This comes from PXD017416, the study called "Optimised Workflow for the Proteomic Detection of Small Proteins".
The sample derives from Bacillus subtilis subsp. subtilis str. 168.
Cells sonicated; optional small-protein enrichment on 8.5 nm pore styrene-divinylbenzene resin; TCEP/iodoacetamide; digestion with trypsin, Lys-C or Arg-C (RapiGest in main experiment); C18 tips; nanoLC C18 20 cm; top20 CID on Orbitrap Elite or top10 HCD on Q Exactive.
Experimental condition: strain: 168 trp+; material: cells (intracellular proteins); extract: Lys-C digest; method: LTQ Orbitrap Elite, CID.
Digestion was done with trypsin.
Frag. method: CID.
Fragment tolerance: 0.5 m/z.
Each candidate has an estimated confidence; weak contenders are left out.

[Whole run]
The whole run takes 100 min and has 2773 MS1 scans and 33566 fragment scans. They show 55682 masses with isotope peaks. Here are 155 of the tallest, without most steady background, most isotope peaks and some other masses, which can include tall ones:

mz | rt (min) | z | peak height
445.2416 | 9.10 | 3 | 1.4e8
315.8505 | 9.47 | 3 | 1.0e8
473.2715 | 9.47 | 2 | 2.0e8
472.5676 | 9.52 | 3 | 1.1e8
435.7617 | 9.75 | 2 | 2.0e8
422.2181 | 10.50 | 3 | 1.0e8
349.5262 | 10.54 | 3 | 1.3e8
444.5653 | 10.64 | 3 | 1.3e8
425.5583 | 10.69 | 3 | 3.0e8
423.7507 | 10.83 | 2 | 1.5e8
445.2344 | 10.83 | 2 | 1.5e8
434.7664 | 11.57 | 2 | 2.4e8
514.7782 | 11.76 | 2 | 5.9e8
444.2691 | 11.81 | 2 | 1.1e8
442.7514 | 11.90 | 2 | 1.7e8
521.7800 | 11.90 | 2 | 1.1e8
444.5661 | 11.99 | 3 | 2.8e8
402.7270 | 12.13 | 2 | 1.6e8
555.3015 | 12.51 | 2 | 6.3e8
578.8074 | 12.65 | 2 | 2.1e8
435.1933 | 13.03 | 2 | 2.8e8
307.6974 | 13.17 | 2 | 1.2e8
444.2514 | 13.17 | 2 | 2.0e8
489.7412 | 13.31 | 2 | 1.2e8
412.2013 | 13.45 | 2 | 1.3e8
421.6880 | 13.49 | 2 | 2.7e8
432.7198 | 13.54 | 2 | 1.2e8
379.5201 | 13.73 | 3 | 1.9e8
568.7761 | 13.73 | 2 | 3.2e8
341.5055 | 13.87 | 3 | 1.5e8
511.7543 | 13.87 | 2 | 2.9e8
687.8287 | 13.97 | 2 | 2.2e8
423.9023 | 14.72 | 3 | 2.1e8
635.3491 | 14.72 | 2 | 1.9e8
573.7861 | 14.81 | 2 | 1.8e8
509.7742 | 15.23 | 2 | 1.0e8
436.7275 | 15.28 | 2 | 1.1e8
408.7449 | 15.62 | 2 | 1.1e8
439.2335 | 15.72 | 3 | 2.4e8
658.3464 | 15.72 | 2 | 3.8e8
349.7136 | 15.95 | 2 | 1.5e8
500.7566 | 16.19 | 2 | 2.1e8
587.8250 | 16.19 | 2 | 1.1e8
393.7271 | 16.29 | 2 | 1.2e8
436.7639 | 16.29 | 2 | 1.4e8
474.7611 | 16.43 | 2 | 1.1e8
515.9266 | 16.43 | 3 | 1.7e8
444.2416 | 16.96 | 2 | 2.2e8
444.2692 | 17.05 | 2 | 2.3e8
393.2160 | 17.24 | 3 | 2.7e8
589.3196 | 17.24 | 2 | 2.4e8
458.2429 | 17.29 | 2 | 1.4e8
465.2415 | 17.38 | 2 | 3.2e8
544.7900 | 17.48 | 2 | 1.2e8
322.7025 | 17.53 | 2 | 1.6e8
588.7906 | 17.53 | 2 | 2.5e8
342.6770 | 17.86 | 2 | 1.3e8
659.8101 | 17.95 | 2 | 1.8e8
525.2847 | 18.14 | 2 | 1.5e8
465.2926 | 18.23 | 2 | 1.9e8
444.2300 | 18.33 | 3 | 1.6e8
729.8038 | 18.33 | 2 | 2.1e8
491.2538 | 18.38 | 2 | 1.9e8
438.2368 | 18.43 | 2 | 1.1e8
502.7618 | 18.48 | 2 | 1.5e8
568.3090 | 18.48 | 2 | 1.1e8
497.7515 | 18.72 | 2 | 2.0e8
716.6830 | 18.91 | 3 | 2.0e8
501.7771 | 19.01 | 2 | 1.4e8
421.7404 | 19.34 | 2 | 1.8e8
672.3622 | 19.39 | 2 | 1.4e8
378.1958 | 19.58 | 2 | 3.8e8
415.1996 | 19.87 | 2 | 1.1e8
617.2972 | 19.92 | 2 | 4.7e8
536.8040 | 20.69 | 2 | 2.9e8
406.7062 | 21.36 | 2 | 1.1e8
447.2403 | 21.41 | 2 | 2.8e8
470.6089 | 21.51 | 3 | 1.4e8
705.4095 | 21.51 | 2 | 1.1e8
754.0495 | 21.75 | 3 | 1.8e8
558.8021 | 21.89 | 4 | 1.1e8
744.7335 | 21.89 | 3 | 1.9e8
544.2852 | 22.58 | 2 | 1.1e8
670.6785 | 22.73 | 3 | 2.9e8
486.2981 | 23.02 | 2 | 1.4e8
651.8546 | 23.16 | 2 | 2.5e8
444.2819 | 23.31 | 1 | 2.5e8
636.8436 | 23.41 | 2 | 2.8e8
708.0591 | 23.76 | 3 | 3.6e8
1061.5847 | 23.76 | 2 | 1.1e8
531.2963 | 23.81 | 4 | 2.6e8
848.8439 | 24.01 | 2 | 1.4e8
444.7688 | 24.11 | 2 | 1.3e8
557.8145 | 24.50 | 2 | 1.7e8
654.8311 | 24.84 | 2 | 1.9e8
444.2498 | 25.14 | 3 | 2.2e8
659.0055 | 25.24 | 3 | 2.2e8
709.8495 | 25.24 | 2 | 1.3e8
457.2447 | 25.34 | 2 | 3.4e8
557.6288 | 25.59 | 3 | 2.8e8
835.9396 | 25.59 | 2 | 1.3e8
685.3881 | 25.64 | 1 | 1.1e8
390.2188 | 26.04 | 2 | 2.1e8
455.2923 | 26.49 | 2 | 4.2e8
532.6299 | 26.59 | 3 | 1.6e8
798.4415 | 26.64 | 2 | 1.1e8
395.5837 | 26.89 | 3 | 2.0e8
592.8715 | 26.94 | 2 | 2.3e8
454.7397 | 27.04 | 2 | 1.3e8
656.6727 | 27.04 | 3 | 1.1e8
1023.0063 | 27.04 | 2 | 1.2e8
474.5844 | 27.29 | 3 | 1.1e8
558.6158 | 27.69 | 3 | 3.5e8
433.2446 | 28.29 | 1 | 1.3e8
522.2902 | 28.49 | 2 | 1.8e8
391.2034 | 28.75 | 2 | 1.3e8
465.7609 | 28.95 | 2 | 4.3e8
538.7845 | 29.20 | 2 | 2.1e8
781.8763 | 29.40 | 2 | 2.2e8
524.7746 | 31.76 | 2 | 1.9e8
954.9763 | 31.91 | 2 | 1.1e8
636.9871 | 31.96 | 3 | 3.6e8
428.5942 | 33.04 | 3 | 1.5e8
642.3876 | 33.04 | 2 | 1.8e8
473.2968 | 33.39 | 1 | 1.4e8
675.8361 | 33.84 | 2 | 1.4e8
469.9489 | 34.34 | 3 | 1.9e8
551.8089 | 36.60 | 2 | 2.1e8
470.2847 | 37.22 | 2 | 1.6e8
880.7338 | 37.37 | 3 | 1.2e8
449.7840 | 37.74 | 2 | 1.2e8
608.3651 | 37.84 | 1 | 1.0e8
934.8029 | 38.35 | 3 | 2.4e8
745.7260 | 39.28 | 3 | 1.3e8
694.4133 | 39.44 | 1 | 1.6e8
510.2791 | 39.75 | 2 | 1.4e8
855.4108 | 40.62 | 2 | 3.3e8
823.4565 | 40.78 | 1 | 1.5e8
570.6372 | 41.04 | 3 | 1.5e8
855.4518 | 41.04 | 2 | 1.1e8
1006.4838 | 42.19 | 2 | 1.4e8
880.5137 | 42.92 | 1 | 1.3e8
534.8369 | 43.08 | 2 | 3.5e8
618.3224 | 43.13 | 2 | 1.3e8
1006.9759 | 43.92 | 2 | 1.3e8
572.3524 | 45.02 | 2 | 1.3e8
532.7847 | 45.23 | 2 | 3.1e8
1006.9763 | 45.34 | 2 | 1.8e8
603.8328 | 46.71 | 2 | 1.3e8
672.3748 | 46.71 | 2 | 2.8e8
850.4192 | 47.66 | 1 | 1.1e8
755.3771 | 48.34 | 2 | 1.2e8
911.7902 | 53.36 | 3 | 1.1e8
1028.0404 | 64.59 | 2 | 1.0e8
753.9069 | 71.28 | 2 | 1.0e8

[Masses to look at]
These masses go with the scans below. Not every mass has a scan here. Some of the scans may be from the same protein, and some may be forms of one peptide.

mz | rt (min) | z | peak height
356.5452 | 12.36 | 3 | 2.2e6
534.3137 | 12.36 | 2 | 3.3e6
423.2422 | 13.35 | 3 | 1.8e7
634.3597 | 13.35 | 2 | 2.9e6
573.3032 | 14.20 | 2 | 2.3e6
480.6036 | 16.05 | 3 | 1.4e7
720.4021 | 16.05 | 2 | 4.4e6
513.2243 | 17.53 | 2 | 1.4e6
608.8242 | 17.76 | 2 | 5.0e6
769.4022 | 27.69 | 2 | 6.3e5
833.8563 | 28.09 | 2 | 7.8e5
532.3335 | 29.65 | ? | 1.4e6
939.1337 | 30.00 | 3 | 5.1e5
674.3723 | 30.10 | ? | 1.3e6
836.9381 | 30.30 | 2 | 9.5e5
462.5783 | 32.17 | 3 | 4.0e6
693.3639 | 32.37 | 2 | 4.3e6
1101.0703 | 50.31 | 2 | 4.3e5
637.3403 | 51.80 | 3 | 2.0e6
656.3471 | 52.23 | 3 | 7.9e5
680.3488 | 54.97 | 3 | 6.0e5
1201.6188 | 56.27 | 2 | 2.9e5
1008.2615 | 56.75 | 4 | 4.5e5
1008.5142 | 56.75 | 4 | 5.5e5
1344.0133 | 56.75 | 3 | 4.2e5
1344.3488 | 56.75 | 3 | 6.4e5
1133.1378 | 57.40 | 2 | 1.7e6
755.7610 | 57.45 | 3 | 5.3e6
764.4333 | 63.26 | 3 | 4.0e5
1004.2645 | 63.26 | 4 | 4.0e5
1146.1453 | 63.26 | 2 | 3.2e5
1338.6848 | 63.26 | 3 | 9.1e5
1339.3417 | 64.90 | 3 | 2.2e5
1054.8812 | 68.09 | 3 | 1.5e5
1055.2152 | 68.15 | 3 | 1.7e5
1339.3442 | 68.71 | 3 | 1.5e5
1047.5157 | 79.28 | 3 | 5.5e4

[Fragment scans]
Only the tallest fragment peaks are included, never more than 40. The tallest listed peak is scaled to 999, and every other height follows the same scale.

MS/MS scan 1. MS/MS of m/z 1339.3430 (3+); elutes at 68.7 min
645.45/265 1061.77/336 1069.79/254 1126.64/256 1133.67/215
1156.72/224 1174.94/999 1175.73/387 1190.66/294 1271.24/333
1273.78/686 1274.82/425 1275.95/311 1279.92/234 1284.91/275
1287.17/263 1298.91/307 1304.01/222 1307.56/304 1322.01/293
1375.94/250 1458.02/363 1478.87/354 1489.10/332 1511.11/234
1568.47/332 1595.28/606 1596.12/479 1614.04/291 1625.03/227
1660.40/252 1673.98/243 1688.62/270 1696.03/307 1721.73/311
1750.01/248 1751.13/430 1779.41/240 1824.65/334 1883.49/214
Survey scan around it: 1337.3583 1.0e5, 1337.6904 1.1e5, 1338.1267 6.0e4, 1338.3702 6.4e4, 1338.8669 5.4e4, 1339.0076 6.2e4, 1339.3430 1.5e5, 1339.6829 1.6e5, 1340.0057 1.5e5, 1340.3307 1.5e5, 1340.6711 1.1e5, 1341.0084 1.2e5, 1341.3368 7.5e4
Hits:
  VIGVGGGGNNAVNRMIEN(deam)EVQ(deam)GVEYIAVNTDAQALNLSK, outside chance, 10%
  VIGVGGGGN(deam)N(deam)AVNRMIENEVQGVEYIAVNTDAQALNLSK, outside chance, 5%
  VIGVGGGGNN(deam)AVNRMIENEVQGVEYIAVNTDAQALNLSK at M+1, outside chance, 5%
  VIGVGGGGNNAVN(deam)RMIEN(deam)EVQGVEYIAVNTDAQALNLSK, outside chance, 5%
Interpreted peaks for the leading candidate:
645.45 y6
1174.94 y11
1273.78 y12
1458.02 y14
1750.01 y16
1824.65 y35 2+
1478.87 b29 2+
1721.73 b34 2+
1156.72 y11-H2O
1271.24 b25-H2O 2+
1274.82 y12 M+1

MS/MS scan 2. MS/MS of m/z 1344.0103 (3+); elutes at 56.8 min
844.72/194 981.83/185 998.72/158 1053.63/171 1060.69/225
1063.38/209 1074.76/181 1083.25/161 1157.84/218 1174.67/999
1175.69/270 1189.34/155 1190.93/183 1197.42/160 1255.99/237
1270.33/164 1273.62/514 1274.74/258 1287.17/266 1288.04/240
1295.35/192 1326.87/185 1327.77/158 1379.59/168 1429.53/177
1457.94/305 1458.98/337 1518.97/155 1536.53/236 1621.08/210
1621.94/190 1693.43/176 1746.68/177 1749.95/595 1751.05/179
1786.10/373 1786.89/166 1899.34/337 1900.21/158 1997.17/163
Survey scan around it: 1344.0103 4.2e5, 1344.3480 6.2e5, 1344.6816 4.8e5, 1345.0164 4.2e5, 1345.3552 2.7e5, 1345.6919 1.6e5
Hits:
  VIGVGGGGNNAVNRM(ox)IENEVQGVEYIAVNTDAQALNLSK, probable, 90%
Interpreted peaks:
844.72 y8
1060.69 y10
1174.67 y11
1457.94 y14
1621.08 y15
1749.95 y16
1997.17 b20
1063.38 b21 2+
1287.17 b25 2+
1379.59 b27 2+
1536.53 b30 2+
1693.43 b33 2+
1899.34 b37 2+
1326.87 y13-H2O
1273.62 y12 or y37 3+
1175.69 y11 M+1
1327.77 y13-H2O M+1
1458.98 y14 M+1
1621.94 y15 M+1
1751.05 y16 M+1

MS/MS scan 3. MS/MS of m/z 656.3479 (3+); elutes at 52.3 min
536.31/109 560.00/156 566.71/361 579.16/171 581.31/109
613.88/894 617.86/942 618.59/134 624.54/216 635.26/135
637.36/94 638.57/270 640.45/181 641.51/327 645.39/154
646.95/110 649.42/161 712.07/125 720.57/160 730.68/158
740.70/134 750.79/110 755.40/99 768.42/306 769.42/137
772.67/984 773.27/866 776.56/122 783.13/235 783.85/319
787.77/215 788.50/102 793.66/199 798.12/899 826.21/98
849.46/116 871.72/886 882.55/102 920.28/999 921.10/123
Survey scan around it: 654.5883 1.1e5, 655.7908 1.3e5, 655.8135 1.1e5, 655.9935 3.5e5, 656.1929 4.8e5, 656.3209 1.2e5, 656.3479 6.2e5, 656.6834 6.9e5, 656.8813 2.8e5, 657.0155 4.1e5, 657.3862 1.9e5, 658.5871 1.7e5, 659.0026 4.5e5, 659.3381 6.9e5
Hits:
  (cam)-APFPRITYDEAIEFLK, uncertain, 40%
Interpreted peaks:
536.31 y4
649.42 y5
720.57 y6
849.46 y7
798.12 y13 2+
871.72 y14 2+
920.28 y15 2+
613.88 y15 3+
560.00 b9 2+
624.54 b10 2+

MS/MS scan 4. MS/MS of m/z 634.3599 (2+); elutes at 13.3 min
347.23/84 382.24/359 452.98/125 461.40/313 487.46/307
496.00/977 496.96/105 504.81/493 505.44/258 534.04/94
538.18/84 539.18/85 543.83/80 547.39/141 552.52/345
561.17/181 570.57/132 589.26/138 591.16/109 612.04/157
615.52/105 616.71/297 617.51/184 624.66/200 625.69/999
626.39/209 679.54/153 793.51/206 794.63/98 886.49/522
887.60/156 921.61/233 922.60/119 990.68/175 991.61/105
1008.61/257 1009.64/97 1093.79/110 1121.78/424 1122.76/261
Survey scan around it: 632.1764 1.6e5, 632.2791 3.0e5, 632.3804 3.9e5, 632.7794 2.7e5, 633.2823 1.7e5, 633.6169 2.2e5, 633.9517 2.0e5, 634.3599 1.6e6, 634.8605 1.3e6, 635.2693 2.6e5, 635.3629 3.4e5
Hits:
  PQRPSLNQSIK, secure, 99%
Interpreted peaks:
347.23 y3
589.26 y5
886.49 y8
382.24 b3
679.54 b6
793.51 b7
921.61 b8
1008.61 b9
504.81 b9 2+
1121.78 b10
990.68 b9-H2O
461.40 b4-H2O or b8 2+
625.69 precursor-H2O 2+
794.63 b7 M+1
887.60 y8 M+1
922.60 b8 M+1
1009.64 b9 M+1
1122.76 b10 M+1

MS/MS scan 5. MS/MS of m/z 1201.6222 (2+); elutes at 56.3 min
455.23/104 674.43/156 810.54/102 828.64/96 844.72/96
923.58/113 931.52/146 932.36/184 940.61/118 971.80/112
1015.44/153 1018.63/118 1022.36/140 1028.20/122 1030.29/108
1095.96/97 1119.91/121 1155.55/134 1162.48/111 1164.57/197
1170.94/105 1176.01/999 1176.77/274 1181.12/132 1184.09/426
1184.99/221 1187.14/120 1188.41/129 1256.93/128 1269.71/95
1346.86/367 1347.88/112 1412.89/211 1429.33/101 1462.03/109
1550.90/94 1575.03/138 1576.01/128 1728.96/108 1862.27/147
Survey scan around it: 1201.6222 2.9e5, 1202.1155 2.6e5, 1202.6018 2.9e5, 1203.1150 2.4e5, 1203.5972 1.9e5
Hits:
  ETEILEILDENSRADLETIAK, probable, 90%
Interpreted peaks:
674.43 y6
1346.86 y12
1462.03 y13
1575.03 y14
844.72 y15 2+
1022.36 y18 2+
828.64 b7
1728.96 b15
455.23 b4-H2O
810.54 b7-H2O
923.58 b8-H2O
1347.88 y12 M+1
1576.01 y14 M+1

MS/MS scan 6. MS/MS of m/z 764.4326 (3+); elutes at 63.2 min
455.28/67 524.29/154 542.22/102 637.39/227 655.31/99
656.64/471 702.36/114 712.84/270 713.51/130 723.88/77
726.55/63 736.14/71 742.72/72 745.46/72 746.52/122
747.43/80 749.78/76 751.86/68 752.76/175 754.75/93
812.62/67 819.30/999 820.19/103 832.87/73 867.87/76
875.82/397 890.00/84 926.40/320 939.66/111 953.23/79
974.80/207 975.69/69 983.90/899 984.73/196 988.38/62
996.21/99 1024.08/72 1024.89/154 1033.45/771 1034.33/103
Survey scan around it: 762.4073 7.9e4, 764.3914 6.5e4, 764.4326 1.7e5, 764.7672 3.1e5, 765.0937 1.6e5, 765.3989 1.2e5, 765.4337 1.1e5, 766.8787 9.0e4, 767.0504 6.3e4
Hits:
  (+26)-EAVDTLIVIPNDRILEIVDK, outside chance, 35%
Interpreted peaks:
656.64 y11 2+
819.30 y14 2+
875.82 y15 2+
926.40 y16 2+
983.90 y17 2+
1033.45 y18 2+
542.22 b5
655.31 b6
812.62 y7-NH3
974.80 y17-H2O 2+
1024.08 y18-H2O 2+
524.29 b5-H2O
637.39 b6-H2O
712.84 y12 2+ or y19 3+

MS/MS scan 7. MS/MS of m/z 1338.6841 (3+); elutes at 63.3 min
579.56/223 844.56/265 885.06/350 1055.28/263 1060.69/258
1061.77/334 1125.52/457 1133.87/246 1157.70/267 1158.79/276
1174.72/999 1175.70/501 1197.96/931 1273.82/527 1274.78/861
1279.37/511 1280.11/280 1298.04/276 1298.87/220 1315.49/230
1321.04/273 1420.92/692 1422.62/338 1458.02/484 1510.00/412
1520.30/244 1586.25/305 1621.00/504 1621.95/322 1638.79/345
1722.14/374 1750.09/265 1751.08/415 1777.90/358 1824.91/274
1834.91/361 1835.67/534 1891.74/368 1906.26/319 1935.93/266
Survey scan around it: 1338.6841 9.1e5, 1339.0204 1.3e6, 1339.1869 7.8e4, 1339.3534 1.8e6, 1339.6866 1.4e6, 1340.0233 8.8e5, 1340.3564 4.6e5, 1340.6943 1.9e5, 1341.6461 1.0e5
Compared with scan 2, the neutral mass is about 15.98 Da lighter. The peaks in common include scan 2's y8, y10, y11, y14, y15 and y16. Shifted by that mass, divided by the ion's charge: that scan's b21 2+ to 1055.28, b25 2+ to 1279.37.
Hits:
  VIGVGGGGNNAVNRMIENEVQGVEYIAVNTDAQALNLSK, probable, 90%
Interpreted peaks:
844.56 y8
1060.69 y10
1174.72 y11
1273.82 y12
1458.02 y14
1621.00 y15
1750.09 y16
1906.26 y18
1510.00 b16
1638.79 b17
1055.28 b21 2+
1197.96 b24 2+
1279.37 b25 2+
1420.92 b28 2+
1586.25 b31 2+
1834.91 b36 2+
1157.70 y11-NH3
579.56 b8-H2O
1175.70 y11 M+1
1621.95 y15 M+1

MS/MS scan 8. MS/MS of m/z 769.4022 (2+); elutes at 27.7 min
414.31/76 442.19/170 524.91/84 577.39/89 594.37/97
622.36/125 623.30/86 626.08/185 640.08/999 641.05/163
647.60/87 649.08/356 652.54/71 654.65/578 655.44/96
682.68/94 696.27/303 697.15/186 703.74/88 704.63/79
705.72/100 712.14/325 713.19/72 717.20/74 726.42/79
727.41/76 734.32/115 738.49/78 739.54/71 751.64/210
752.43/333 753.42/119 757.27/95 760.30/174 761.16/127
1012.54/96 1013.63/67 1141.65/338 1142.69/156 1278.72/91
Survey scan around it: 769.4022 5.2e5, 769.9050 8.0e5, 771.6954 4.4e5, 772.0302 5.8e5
Hits:
  DDAAARAEVLEHIK, secure, 99%
Interpreted peaks:
738.49 y6
654.65 y12 2+
712.14 y13 2+
1012.54 b10
1141.65 b11
1278.72 b12
640.08 b12 2+
622.36 y5-NH3
760.30 precursor-H2O 2+
1013.63 b10 M+1
1142.69 b11 M+1

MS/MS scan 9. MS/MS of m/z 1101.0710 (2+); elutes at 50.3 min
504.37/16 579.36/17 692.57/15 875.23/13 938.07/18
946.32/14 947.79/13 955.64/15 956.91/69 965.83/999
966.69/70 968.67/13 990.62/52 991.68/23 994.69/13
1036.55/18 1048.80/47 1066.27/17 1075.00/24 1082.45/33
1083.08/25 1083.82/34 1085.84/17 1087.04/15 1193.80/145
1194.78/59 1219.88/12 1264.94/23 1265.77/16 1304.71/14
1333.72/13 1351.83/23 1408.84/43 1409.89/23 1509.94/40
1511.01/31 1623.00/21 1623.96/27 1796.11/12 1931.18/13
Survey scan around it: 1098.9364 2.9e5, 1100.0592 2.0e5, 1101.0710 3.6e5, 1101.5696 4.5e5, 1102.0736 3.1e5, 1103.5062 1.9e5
Hits:
  (cam)-VDPPILTGSAPEGTTELFATK, outside chance, 25%
  VD(cam)PPILTGSAPEGTTELFATK, outside chance, 10%
These differ only in where the modification sits.
Interpreted peaks for the leading candidate:
1193.80 y11
1264.94 y12
1351.83 y13
1408.84 y14
1509.94 y15
965.83 y19 2+
692.57 b6
956.91 y19-H2O 2+
990.62 b10-H2O
1194.78 y11 M+1
1265.77 y12 M+1
1409.89 y14 M+1
1511.01 y15 M+1

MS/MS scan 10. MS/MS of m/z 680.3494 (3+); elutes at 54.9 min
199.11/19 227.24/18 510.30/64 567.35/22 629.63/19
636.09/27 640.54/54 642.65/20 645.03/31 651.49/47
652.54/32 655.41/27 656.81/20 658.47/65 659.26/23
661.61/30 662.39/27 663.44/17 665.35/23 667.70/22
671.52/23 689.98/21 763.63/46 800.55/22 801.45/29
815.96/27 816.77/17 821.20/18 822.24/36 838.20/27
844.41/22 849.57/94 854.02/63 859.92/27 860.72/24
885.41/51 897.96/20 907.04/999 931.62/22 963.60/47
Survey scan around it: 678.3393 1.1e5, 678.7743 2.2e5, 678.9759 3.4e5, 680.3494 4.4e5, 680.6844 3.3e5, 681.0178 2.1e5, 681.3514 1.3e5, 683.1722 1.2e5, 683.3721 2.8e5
Hits:
  LIDGDFVAEVNRLYQMR, secure, 99%
Interpreted peaks:
640.54 y10 2+
689.98 y11 2+
763.63 y12 2+
849.57 y14 2+
907.04 y15 2+
227.24 b2
665.35 b12 2+

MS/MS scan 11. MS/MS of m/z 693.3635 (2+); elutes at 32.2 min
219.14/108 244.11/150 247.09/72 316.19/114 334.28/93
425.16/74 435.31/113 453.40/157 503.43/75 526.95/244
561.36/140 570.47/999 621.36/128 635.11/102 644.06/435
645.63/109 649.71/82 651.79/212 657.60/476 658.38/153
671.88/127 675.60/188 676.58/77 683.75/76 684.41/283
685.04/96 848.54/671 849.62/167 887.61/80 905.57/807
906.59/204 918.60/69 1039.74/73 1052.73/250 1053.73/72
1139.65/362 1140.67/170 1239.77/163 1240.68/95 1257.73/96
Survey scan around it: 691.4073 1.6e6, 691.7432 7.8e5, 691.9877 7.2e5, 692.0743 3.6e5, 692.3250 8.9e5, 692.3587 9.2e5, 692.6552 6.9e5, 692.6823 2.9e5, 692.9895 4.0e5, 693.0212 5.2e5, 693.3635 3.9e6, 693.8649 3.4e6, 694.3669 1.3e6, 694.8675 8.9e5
Hits:
  VFSFGPTFRAEK, secure, 99%
Interpreted peaks:
503.43 y4
848.54 y7
425.16 y7 2+
905.57 y8
1052.73 y9
526.95 y9 2+
1139.65 y10
570.47 y10 2+
644.06 y11 2+
247.09 b2
334.28 b3
1039.74 b9
1239.77 b11
887.61 y8-H2O
561.36 y10-H2O 2+
635.11 y11-H2O 2+
316.19 b3-H2O
219.14 a2
453.40 y8 2+ or a4
684.41 precursor-H2O 2+
849.62 y7 M+1
906.59 y8 M+1
1053.73 y9 M+1
1140.67 y10 M+1
1240.68 b11 M+1

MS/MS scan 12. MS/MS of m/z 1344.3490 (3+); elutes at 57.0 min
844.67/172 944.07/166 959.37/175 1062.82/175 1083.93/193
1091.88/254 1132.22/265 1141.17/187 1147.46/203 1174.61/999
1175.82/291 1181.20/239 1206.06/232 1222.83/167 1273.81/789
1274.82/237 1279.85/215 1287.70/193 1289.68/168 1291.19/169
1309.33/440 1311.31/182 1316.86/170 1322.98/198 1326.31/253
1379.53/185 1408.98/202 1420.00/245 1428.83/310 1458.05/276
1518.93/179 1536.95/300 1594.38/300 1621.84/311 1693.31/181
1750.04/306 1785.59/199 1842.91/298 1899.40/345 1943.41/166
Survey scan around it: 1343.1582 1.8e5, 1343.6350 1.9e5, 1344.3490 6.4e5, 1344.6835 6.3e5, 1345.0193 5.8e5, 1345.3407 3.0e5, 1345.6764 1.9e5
Hits:
  VIGVGGGGNNAVNRM(ox)IENEVQGVEYIAVNTDAQALNLSK at M+1, uncertain, 45%
  VIGVGGGGNNAVNR(cit)M(ox)IENEVQGVEYIAVNTDAQALNLSK, outside chance, 10%
  VIGVGGGGNNAVNRM(ox)IENEVQ(deam)GVEYIAVNTDAQALNLSK, outside chance, 10%
Interpreted peaks for the leading candidate:
844.67 y8
1174.61 y11
1273.81 y12
1458.05 y14
1750.04 y16
1311.31 y38 3+
1091.88 b22 2+
1141.17 b23 2+
1206.06 b24 2+
1379.53 b27 2+
1428.83 b28 2+
1693.31 b33 2+
1785.59 b35 2+
1899.40 b37 2+
1420.00 b28-H2O 2+
1274.82 y12 M+1

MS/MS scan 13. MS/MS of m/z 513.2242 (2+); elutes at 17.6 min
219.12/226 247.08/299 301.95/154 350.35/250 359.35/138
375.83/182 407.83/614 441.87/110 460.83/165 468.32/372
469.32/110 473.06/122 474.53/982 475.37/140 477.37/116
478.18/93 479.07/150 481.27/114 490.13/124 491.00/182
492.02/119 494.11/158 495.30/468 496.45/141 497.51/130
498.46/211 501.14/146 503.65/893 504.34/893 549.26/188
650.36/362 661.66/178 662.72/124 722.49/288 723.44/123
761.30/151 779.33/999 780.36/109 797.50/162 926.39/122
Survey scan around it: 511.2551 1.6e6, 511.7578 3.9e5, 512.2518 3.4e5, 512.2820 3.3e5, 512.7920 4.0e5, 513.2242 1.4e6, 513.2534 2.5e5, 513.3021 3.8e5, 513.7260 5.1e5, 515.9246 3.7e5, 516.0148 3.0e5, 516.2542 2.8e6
Hits:
  VFETGDDDK, secure, 99%
Interpreted peaks:
549.26 y5
650.36 y6
779.33 y7
926.39 y8
247.08 b2
477.37 b4
761.30 y7-H2O
219.12 a2
504.34 precursor-H2O 2+
780.36 y7 M+1

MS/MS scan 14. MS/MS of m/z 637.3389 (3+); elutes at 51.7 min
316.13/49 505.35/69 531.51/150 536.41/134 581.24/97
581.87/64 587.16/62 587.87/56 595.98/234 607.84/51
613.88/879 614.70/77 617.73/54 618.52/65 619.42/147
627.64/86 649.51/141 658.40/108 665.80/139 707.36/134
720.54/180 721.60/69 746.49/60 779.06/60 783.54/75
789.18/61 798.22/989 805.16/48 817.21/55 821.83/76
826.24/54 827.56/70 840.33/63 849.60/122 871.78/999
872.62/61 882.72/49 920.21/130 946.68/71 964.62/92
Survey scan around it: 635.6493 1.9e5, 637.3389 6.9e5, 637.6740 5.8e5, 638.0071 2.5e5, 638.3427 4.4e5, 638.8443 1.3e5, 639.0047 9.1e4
Hits:
  APFPRITYDEAIEFLK, secure, 99%
Interpreted peaks:
536.41 y4
649.51 y5
720.54 y6
849.60 y7
964.62 y8
798.22 y13 2+
871.78 y14 2+
920.21 y15 2+
613.88 y15 3+
783.54 b7
946.68 b8
531.51 b9 2+
595.98 b10 2+
826.24 b14 2+
882.72 b15 2+
721.60 y6 M+1

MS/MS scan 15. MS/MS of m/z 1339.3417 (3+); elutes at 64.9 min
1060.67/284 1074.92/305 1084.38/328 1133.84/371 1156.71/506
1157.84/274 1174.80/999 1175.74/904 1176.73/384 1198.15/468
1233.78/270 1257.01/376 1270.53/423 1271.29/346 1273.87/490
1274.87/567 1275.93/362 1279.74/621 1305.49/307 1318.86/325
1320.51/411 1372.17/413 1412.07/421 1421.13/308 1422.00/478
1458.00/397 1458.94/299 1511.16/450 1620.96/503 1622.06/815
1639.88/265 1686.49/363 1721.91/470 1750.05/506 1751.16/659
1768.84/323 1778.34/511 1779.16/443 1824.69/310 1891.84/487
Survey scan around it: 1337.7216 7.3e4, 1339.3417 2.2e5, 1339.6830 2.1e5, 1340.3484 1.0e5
Hits:
  VIGVGGGGNNAVNR(cit)MIENEVQ(deam)GVEYIAVNTDAQALNLSK, outside chance, 5%
  VIGVGGGGNNAVNR(cit)MIEN(deam)EVQGVEYIAVNTDAQALNLSK, outside chance, 5%
  VIGVGGGGNNAVNRMIEN(deam)EVQ(deam)GVEYIAVNTDAQALNLSK, outside chance, 5%
  VIGVGGGGNNAVN(deam)R(cit)MIENEVQGVEYIAVNTDAQALNLSK, outside chance, 5%
These differ only in where the modification sits.
Interpreted peaks for the leading candidate:
1060.67 y10
1174.80 y11
1273.87 y12
1458.00 y14
1620.96 y15
1750.05 y16
1824.69 y35 2+
1639.88 b17
1422.00 b28 2+
1686.49 b33 2+
1721.91 b34 2+
1175.74 y11 M+1
1458.94 y14 M+1
1751.16 y16 M+1

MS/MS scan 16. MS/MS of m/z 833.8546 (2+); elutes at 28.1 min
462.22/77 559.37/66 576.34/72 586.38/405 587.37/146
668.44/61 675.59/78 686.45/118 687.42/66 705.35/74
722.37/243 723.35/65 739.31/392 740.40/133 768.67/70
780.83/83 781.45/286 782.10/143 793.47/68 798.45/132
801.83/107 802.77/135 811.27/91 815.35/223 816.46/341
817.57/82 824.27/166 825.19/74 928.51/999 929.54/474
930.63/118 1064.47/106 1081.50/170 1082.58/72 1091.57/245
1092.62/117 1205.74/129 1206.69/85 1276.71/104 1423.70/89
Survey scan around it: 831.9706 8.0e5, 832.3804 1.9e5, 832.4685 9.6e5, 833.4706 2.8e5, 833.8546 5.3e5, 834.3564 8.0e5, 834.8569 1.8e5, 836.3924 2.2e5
Hits:
  M(ox)ENANYPNMPNMPK, probable, 90%
Interpreted peaks:
586.38 y5
928.51 y8
1091.57 y9
1205.74 y10
1276.71 y11
462.22 b4
576.34 b5
739.31 b6
1081.50 b9
1423.70 b12
559.37 b5-NH3
722.37 b6-NH3
1064.47 b9-NH3
587.37 y5 M+1
723.35 b6-NH3 M+1
740.40 b6 M+1
929.54 y8 M+1
1082.58 b9 M+1
1092.62 y9 M+1
1206.69 y10 M+1

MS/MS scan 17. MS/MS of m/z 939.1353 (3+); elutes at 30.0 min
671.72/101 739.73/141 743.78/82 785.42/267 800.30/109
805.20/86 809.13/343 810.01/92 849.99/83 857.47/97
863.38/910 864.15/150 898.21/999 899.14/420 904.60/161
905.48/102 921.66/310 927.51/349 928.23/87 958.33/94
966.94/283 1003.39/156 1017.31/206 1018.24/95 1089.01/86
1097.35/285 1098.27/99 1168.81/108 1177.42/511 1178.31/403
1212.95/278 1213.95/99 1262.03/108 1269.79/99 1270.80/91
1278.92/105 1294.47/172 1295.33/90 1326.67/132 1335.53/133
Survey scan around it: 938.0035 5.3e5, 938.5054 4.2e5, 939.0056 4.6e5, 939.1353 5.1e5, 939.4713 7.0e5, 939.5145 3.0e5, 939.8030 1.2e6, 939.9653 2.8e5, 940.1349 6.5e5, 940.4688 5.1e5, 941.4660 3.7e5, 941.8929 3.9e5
Hits:
  EVYAC(cam)C(cam)THPVLSGPAVERINNSTIK, secure, 99%
Interpreted peaks:
671.72 y12 2+
743.78 y14 2+
800.30 y15 2+
898.21 y17 2+
966.94 y18 2+
1017.31 y19 2+
1097.35 y20 2+
1177.42 y21 2+
1212.95 y22 2+
809.13 y22 3+
1294.47 y23 2+
863.38 y23 3+
1278.92 b23 2+
1003.39 b8-H2O
1269.79 b23-H2O 2+

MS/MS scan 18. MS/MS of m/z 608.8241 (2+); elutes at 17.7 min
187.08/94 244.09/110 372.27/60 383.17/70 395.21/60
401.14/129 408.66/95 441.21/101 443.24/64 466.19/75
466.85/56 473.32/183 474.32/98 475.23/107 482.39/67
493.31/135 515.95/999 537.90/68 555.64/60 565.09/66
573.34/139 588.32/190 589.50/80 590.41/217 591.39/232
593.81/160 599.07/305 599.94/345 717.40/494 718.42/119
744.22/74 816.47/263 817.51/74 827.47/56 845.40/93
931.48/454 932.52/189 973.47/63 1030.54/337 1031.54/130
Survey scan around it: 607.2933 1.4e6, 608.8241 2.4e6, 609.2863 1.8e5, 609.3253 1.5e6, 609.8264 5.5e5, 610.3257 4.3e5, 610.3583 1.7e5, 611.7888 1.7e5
Hits:
  SVVDVEDTKPK, secure, 99%
Interpreted peaks:
244.09 y2
372.27 y3
473.32 y4
588.32 y5
717.40 y6
816.47 y7
408.66 y7 2+
931.48 y8
466.19 y8 2+
1030.54 y9
515.95 y9 2+
187.08 b2
401.14 b4
744.22 b7
845.40 b8
973.47 b9
383.17 b4-H2O
482.39 b5-H2O
827.47 b8-H2O
599.94 precursor-H2O 2+
589.50 y5 M+1
718.42 y6 M+1
817.51 y7 M+1
932.52 y8 M+1
1031.54 y9 M+1

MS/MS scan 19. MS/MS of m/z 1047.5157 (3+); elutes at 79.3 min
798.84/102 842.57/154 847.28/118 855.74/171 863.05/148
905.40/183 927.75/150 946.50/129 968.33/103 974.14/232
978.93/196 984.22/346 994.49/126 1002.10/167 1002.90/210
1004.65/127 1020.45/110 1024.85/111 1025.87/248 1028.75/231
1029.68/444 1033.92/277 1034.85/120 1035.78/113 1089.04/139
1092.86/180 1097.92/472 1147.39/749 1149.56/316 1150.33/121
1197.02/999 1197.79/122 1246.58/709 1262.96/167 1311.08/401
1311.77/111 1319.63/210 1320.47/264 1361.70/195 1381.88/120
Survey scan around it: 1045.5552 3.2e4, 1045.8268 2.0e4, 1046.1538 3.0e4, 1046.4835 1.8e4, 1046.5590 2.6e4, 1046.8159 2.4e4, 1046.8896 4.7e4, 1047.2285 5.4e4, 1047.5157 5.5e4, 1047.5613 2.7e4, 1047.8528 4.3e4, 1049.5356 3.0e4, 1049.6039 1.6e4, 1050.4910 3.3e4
Hits:
  SDTDTEVVVQVIEQFVN(deam)GGLETEEAFRK, outside chance, 35%
  SDTDTEVVVQVIEQ(deam)FVNGGLETEEAFRK, outside chance, 30%
  SDTDTEVVVQ(deam)VIEQFVNGGLETEEAFRK, outside chance, 25%
These differ only in where the modification sits.
Interpreted peaks for the leading candidate:
984.22 y17 2+
1033.92 y18 2+
1097.92 y19 2+
1147.39 y20 2+
1197.02 y21 2+
1361.70 y24 2+
847.28 b8
946.50 b9
1246.58 y22 2+ or b23 2+
1311.08 y23 2+ or b24 2+

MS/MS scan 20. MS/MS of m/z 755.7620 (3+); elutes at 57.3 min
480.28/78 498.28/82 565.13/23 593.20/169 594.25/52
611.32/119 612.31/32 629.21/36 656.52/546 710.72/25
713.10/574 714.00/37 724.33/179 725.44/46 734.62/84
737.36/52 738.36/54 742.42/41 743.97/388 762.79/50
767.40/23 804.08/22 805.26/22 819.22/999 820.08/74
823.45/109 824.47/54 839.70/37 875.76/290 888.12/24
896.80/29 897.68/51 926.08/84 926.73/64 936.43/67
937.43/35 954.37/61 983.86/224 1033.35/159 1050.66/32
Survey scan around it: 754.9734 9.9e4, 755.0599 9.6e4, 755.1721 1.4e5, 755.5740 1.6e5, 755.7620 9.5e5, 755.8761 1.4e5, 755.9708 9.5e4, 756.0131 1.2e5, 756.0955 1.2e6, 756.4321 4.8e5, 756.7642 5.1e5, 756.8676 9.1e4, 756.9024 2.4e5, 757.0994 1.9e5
Hits:
  EAVDTLIVIPNDRILEIVDK, probable, 90%
Interpreted peaks:
656.52 y11 2+
713.10 y12 2+
819.22 y14 2+
875.76 y15 2+
926.08 y16 2+
983.86 y17 2+
1033.35 y18 2+
629.21 b6
742.42 b7
498.28 b5-H2O
611.32 b6-H2O
724.33 b7-H2O
612.31 b6-H2O M+1
725.44 b7-H2O M+1

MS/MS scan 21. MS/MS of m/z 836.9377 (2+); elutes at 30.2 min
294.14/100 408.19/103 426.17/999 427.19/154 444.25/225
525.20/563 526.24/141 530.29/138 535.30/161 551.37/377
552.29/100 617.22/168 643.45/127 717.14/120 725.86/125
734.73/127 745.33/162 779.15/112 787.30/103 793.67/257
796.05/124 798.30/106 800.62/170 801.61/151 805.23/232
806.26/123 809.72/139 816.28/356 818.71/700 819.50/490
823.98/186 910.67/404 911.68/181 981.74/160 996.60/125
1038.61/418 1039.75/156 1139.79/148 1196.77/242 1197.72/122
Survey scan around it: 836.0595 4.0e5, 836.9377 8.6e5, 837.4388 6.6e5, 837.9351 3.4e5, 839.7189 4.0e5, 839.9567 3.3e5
Hits:
  GM(ox)GGGTGTGAAPVIAQIAK, probable, 90%
Interpreted peaks:
530.29 y5
643.45 y6
910.67 y9
981.74 y10
1038.61 y11
1139.79 y12
1196.77 y13
617.22 b8-H2O
745.33 b10-H2O
911.68 y9 M+1
1039.75 y11 M+1
1197.72 y13 M+1

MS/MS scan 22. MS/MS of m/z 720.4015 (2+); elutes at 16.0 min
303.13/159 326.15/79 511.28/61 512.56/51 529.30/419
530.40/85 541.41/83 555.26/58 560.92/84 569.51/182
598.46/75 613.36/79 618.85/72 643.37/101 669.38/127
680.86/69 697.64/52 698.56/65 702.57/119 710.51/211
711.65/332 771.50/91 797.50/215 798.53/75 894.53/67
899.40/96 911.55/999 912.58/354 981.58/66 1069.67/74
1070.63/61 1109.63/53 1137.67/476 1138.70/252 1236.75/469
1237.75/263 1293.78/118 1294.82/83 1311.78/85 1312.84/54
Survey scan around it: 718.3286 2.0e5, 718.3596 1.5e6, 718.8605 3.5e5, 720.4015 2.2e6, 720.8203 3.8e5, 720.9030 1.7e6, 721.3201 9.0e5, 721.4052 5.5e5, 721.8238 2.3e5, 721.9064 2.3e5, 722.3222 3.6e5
Hits:
  LTRGLGAGANPEVGK, secure, 99%
Interpreted peaks:
303.13 y3
529.30 y5
643.37 y6
771.50 y8
899.40 y10
1069.67 y12
613.36 y13 2+
541.41 b5
598.46 b6
669.38 b7
797.50 b9
911.55 b10
1137.67 b12
569.51 b12 2+
1236.75 b13
618.85 b13 2+
1293.78 b14
511.28 y5-H2O
894.53 b10-NH3
698.56 a8
1109.63 a12
711.65 precursor-H2O 2+
530.40 y5 M+1
798.53 b9 M+1
912.58 b10 M+1
1070.63 y12 M+1
1138.70 b12 M+1
1237.75 b13 M+1
1294.82 b14 M+1

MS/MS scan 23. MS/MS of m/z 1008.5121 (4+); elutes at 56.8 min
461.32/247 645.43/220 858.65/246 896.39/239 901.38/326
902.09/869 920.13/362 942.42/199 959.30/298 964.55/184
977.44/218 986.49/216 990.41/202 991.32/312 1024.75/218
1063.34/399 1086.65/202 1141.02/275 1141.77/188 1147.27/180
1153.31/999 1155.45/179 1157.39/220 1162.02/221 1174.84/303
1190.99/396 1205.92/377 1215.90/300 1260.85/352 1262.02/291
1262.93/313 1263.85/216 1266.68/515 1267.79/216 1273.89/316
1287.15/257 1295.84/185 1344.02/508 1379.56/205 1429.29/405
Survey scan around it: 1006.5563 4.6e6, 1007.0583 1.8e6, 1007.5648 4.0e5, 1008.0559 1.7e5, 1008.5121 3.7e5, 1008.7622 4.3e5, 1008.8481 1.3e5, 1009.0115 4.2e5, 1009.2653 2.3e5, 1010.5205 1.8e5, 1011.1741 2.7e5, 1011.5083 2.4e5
Hits:
  VIGVGGGGNNAVNR(cit)M(ox)IENEVQGVEYIAVNTDAQALNLSK, uncertain, 40%
  VIGVGGGGNNAVNRM(ox)IENEVQGVEYIAVNTDAQALNLSK at M+1, outside chance, 15%
  VIGVGGGGNNAVNRM(ox)IEN(deam)EVQGVEYIAVNTDAQALNLSK, outside chance, 10%
  VIGVGGGGNNAVN(deam)RM(ox)IENEVQGVEYIAVNTDAQALNLSK, outside chance, 10%
Interpreted peaks for the leading candidate:
461.32 y4
645.43 y6
1174.84 y11
896.39 b11
1266.68 b14
1063.34 b21 2+
1141.77 b23 2+
1205.92 b24 2+
1344.02 b26 2+
1379.56 b27 2+
1429.29 b28 2+
942.42 y9-NH3
977.44 b12-H2O
1273.89 y12 or y37 3+
1267.79 b14 M+1

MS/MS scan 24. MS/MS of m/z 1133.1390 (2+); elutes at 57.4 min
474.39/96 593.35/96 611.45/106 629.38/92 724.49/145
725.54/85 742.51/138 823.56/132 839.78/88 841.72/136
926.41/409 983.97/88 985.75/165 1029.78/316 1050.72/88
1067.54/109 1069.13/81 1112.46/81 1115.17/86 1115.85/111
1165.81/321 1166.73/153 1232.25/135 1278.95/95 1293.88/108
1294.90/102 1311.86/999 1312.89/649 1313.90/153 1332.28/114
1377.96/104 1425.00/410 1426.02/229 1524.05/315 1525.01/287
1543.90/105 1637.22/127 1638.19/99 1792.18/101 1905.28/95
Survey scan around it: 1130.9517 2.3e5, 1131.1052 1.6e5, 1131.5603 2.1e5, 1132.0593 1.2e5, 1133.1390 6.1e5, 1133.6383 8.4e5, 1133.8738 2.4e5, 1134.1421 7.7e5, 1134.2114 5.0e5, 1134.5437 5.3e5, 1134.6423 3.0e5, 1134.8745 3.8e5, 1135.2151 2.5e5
Same neutral mass as scan 20, at another charge and at about the same time. The peaks in common include that scan's b6, b7, y16 2+ and y17 2+.
Hits:
  EAVDTLIVIPNDRILEIVDK, secure, 99%
Interpreted peaks:
474.39 y4
985.75 y8
1311.86 y11
1425.00 y12
1524.05 y13
1637.22 y14
926.41 y16 2+
983.97 y17 2+
629.38 b6
742.51 b7
841.72 b8
1165.81 b11
1792.18 b16
1905.28 b17
1293.88 y11-H2O
611.45 b6-H2O
724.49 b7-H2O
823.56 b8-H2O
725.54 b7-H2O M+1
1166.73 b11 M+1
1312.89 y11 M+1
1426.02 y12 M+1
1525.01 y13 M+1
1638.19 y14 M+1

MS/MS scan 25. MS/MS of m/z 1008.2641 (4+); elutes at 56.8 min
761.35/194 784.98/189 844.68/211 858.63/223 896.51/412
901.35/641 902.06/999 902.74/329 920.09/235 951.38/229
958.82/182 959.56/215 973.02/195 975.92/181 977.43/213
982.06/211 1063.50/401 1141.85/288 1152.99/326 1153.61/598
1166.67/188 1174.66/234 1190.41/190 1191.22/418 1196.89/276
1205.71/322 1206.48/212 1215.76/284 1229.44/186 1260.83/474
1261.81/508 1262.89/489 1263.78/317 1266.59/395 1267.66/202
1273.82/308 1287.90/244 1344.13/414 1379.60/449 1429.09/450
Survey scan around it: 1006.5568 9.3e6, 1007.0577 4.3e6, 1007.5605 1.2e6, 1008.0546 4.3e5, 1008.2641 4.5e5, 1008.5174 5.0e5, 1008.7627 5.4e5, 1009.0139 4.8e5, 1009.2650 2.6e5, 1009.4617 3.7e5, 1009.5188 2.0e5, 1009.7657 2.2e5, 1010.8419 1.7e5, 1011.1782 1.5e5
Same neutral mass as scan 2, in a different charge state and at about the same time. The peaks in common include scan 2's b27 2+, y8 and y11.
Hits:
  VIGVGGGGNNAVNRM(ox)IENEVQGVEYIAVNTDAQALNLSK, uncertain, 60%
Interpreted peaks:
844.68 y8
959.56 y9
1174.66 y11
1273.82 y12
896.51 b11
1205.71 b24 2+
1344.13 b26 2+
1379.60 b27 2+
1429.09 b28 2+
977.43 b12-H2O

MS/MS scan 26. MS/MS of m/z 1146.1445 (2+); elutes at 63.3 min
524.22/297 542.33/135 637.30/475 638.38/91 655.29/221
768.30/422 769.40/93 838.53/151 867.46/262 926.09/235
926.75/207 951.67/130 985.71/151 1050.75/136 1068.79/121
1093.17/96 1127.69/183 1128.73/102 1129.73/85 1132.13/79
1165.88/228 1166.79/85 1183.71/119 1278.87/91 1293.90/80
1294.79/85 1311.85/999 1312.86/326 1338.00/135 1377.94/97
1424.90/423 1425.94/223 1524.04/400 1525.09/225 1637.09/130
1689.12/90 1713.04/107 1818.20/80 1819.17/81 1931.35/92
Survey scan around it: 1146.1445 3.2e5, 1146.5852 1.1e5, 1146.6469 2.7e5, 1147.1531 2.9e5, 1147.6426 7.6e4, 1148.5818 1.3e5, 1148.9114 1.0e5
Compared with scan 20, the neutral mass is about 26.01 Da heavier. Recurring here: scan 20's y16 2+. Shifted by that mass: that scan's b6 to 655.29, b7 to 768.30.
Hits:
  (+26)-EAVDTLIVIPNDRILEIVDK, probable, 90%
Interpreted peaks:
985.71 y8
1311.85 y11
1424.90 y12
1524.04 y13
1637.09 y14
926.09 y16 2+
1068.79 y19 2+
542.33 b5
655.29 b6
768.30 b7
867.46 b8
1689.12 b15
1818.20 b16
1294.79 y11-NH3
524.22 b5-H2O
637.30 b6-H2O
638.38 b6-H2O M+1
769.40 b7 M+1
1312.86 y11 M+1
1425.94 y12 M+1
1525.09 y13 M+1
1819.17 b16 M+1

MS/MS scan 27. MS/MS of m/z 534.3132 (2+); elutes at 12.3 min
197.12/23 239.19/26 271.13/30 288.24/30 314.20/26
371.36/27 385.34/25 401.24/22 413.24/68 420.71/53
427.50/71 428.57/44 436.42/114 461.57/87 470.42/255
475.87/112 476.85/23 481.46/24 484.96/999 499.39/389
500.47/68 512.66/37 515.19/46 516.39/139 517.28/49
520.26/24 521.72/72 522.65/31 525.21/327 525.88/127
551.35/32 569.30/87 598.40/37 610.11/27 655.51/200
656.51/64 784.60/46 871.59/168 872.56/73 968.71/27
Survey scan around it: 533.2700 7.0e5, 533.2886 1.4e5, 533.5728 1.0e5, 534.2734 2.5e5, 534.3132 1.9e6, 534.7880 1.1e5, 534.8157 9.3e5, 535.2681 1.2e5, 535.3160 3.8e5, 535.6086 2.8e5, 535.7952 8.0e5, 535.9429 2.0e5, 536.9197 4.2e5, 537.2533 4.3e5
Hits:
  VPSEGVPVRK, secure, 99%
Interpreted peaks:
499.39 y4
598.40 y5
655.51 y6
784.60 y7
871.59 y8
436.42 y8 2+
968.71 y9
484.96 y9 2+
197.12 b2
413.24 b4
470.42 b5
569.30 b6
461.57 b9 2+
481.46 y4-H2O
475.87 y9-H2O 2+
551.35 b6-H2O
525.21 precursor-H2O 2+
500.47 y4 M+1
656.51 y6 M+1
872.56 y8 M+1

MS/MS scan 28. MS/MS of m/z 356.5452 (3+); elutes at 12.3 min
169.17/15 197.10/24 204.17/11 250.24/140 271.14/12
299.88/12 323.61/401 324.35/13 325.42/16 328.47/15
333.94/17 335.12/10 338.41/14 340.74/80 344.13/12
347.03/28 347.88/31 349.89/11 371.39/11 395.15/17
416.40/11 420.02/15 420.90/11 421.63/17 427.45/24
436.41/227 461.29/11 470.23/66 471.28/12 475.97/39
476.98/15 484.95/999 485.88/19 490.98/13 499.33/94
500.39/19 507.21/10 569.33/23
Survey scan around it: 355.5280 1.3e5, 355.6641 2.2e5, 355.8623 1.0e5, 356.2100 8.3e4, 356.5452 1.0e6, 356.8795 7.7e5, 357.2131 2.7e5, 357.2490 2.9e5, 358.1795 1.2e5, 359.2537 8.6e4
Same neutral mass as scan 27, in a different charge state and at about the same time. The peaks in common include that scan's b2, b5, b6, y4, y8 2+ and y9 2+.
Hits:
  VPSEGVPVRK, secure, 99%
Interpreted peaks:
499.33 y4
250.24 y4 2+
436.41 y8 2+
484.95 y9 2+
323.61 y9 3+
197.10 b2
470.23 b5
569.33 b6
427.45 y8-H2O 2+
475.97 y9-H2O 2+
471.28 b5 M+1
500.39 y4 M+1

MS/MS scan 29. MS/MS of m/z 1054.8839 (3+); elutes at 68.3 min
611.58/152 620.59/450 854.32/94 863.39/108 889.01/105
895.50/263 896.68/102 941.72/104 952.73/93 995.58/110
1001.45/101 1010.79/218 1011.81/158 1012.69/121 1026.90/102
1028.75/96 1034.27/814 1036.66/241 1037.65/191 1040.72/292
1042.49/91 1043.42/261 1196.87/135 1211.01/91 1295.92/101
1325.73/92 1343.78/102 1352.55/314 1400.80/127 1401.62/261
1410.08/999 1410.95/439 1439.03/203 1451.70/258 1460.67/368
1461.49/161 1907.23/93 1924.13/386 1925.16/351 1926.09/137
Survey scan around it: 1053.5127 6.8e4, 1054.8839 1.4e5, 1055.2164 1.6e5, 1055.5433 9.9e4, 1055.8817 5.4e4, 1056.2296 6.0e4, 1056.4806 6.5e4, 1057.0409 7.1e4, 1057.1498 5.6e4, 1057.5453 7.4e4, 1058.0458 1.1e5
Hits:
  EQIEQAVRQ(deam)ILEAIGEDPNREGLLDTPK, outside chance, 25%
  EQ(deam)IEQAVRQILEAIGEDPNREGLLDTPK, outside chance, 25%
  EQIEQ(deam)AVRQILEAIGEDPNREGLLDTPK, outside chance, 20%
These differ only in where the modification sits.
Interpreted peaks for the leading candidate:
1028.75 y9
620.59 y11 2+
863.39 y16 2+
1040.72 y19 2+
1196.87 b10
1439.03 b12
1924.13 b17
1211.01 b21 2+
1295.92 b23 2+
1352.55 b24 2+
1410.08 b25 2+
1460.67 b26 2+
1010.79 y9-H2O
854.32 y16-H2O 2+
1400.80 b25-H2O 2+
1451.70 b26-H2O 2+
611.58 b5-NH3 or y11-H2O 2+
1011.81 y9-H2O M+1
1925.16 b17 M+1

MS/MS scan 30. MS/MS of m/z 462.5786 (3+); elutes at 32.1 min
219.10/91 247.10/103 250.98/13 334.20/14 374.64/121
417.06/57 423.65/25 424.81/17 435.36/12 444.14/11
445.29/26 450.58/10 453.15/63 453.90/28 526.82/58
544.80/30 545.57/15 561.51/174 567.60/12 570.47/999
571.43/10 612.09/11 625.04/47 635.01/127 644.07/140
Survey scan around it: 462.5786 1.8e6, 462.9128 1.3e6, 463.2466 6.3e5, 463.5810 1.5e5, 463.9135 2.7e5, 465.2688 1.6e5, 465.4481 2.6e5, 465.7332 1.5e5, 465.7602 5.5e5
Same neutral mass as scan 11, in a different charge state and at about the same time. The peaks in common include that scan's b2, y9 2+, y10 2+ and y11 2+.
Hits:
  VFSFGPTFRAEK, secure, 99%
Interpreted peaks:
526.82 y9 2+
570.47 y10 2+
644.07 y11 2+
247.10 b2
561.51 y10-H2O 2+
374.64 y10-H2O 3+
219.10 a2
635.01 y11-H2O 2+ or b6

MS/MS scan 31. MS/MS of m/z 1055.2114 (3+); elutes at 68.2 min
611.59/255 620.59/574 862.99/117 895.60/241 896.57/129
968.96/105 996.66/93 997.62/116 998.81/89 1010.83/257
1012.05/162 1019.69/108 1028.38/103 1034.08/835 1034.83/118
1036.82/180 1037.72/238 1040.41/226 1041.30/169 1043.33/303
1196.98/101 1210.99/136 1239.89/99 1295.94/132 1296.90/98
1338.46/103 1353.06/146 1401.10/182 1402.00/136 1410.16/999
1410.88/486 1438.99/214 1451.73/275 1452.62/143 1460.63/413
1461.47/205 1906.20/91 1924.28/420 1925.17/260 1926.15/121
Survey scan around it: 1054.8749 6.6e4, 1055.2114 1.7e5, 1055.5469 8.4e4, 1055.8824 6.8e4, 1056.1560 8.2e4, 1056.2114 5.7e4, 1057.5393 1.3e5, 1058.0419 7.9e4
Hits:
  EQ(deam)IEQAVRQ(deam)ILEAIGEDPNREGLLDTPK, outside chance, 15%
  EQIEQ(deam)AVRQ(deam)ILEAIGEDPNREGLLDTPK, outside chance, 15%
  EQ(deam)IEQAVRQILEAIGEDPN(deam)REGLLDTPK, outside chance, 15%
  EQIEQAVRQ(deam)ILEAIGEDPN(deam)REGLLDTPK, outside chance, 10%
These differ only in where the modification sits.
Interpreted peaks for the leading candidate:
1028.38 y9
620.59 y11 2+
862.99 y16 2+
1040.41 y19 2+
1210.99 b21 2+
1295.94 b23 2+
1353.06 b24 2+
1410.16 b25 2+
1460.63 b26 2+
1451.73 b26-H2O 2+
1239.89 b22 2+ or y11

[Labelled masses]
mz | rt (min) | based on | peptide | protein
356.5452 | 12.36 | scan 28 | VPSEGVPVRK | safA
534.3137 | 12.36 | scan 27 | VPSEGVPVRK | safA
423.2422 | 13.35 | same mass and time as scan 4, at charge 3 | PQRPSLNQSIK | ftsZ
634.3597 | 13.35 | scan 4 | PQRPSLNQSIK | ftsZ
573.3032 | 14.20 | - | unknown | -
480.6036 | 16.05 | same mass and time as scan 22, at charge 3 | LTRGLGAGANPEVGK | ftsZ
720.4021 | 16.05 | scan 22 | LTRGLGAGANPEVGK | ftsZ
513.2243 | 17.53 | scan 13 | VFETGDDDK | yugG
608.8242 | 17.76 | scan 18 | SVVDVEDTKPK | safA
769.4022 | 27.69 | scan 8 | DDAAARAEVLEHIK | folE
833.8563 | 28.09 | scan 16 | M(ox)ENANYPNMPNMPK | safA
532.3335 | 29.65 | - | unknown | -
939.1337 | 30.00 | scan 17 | EVYAC(cam)C(cam)THPVLSGPAVERINNSTIK | prs
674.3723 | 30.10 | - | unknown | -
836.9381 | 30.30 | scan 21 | GM(ox)GGGTGTGAAPVIAQIAK | ftsZ
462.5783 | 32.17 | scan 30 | VFSFGPTFRAEK | asnS
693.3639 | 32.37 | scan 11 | VFSFGPTFRAEK | asnS
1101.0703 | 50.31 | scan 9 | (cam)-VDPPILTGSAPEGTTELFATK (only a guess) | asnS, if the peptide is right
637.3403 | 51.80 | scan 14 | APFPRITYDEAIEFLK | asnS
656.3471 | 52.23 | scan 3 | (cam)-APFPRITYDEAIEFLK (only a guess) | asnS, if the peptide is right
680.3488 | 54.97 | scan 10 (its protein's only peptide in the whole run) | LIDGDFVAEVNRLYQMR | sirC (rests on one peptide)
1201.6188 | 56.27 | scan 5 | ETEILEILDENSRADLETIAK | yugG
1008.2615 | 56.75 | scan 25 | VIGVGGGGNNAVNRM(ox)IENEVQGVEYIAVNTDAQALNLSK (uncertain) | ftsZ, if the peptide is right
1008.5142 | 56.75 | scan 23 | VIGVGGGGNNAVNR(cit)M(ox)IENEVQGVEYIAVNTDAQALNLSK (only a guess) | ftsZ, if the peptide is right
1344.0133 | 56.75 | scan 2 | VIGVGGGGNNAVNRM(ox)IENEVQGVEYIAVNTDAQALNLSK | ftsZ
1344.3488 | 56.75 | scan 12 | VIGVGGGGNNAVNRM(ox)IENEVQGVEYIAVNTDAQALNLSK at M+1 (only a guess) | ftsZ, if the peptide is right
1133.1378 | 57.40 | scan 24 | EAVDTLIVIPNDRILEIVDK | ftsZ
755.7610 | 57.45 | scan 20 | EAVDTLIVIPNDRILEIVDK | ftsZ
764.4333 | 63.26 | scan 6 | (+26)-EAVDTLIVIPNDRILEIVDK (only a guess) | ftsZ, if the peptide is right
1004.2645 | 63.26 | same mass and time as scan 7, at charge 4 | VIGVGGGGNNAVNRMIENEVQGVEYIAVNTDAQALNLSK | ftsZ
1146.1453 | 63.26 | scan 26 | (+26)-EAVDTLIVIPNDRILEIVDK | ftsZ
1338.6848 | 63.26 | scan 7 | VIGVGGGGNNAVNRMIENEVQGVEYIAVNTDAQALNLSK | ftsZ
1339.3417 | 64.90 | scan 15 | VIGVGGGGNNAVNR(cit)MIENEVQ(deam)GVEYIAVNTDAQALNLSK (only a guess) | ftsZ, if the peptide is right
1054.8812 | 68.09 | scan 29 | EQIEQAVRQ(deam)ILEAIGEDPNREGLLDTPK (only a guess) | folE, if the peptide is right
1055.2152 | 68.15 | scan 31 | EQ(deam)IEQAVRQ(deam)ILEAIGEDPNREGLLDTPK (only a guess) | folE, if the peptide is right
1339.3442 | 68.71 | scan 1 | VIGVGGGGNNAVNRMIEN(deam)EVQ(deam)GVEYIAVNTDAQALNLSK (only a guess) | ftsZ, if the peptide is right
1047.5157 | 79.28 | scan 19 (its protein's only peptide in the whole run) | SDTDTEVVVQVIEQFVN(deam)GGLETEEAFRK (site uncertain) | glmS (rests on one peptide)

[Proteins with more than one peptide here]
- Scans 2, 4, 7, 20, 21, 22, 24 and 26: 5 peptides of Cell division protein FtsZ (ftsZ, P17865). These scans cover residues 16-54, 65-79, 104-122, 156-175 and 325-335 of its 382 residues. Scans 1, 6, 12, 15, 23 and 25 may belong here too.
- Scans 5 and 13: 2 peptides of Uncharacterized HTH-type transcriptional regulator YugG (yugG, O05236). These scans cover residues 7-27 and 152-160 of its 166 residues.
- Scans 11, 14 and 30: 2 peptides of Asparagine--tRNA ligase (asnS, P39772). These scans cover residues 198-209 and 272-287 of its 430 residues. Scans 3 and 9 may belong here too.
- Scans 16, 18, 27 and 28: 3 peptides of SpoIVD-associated factor A (safA, O32062). These scans cover residues 47-56, 82-92 and 164-177 of its 387 residues.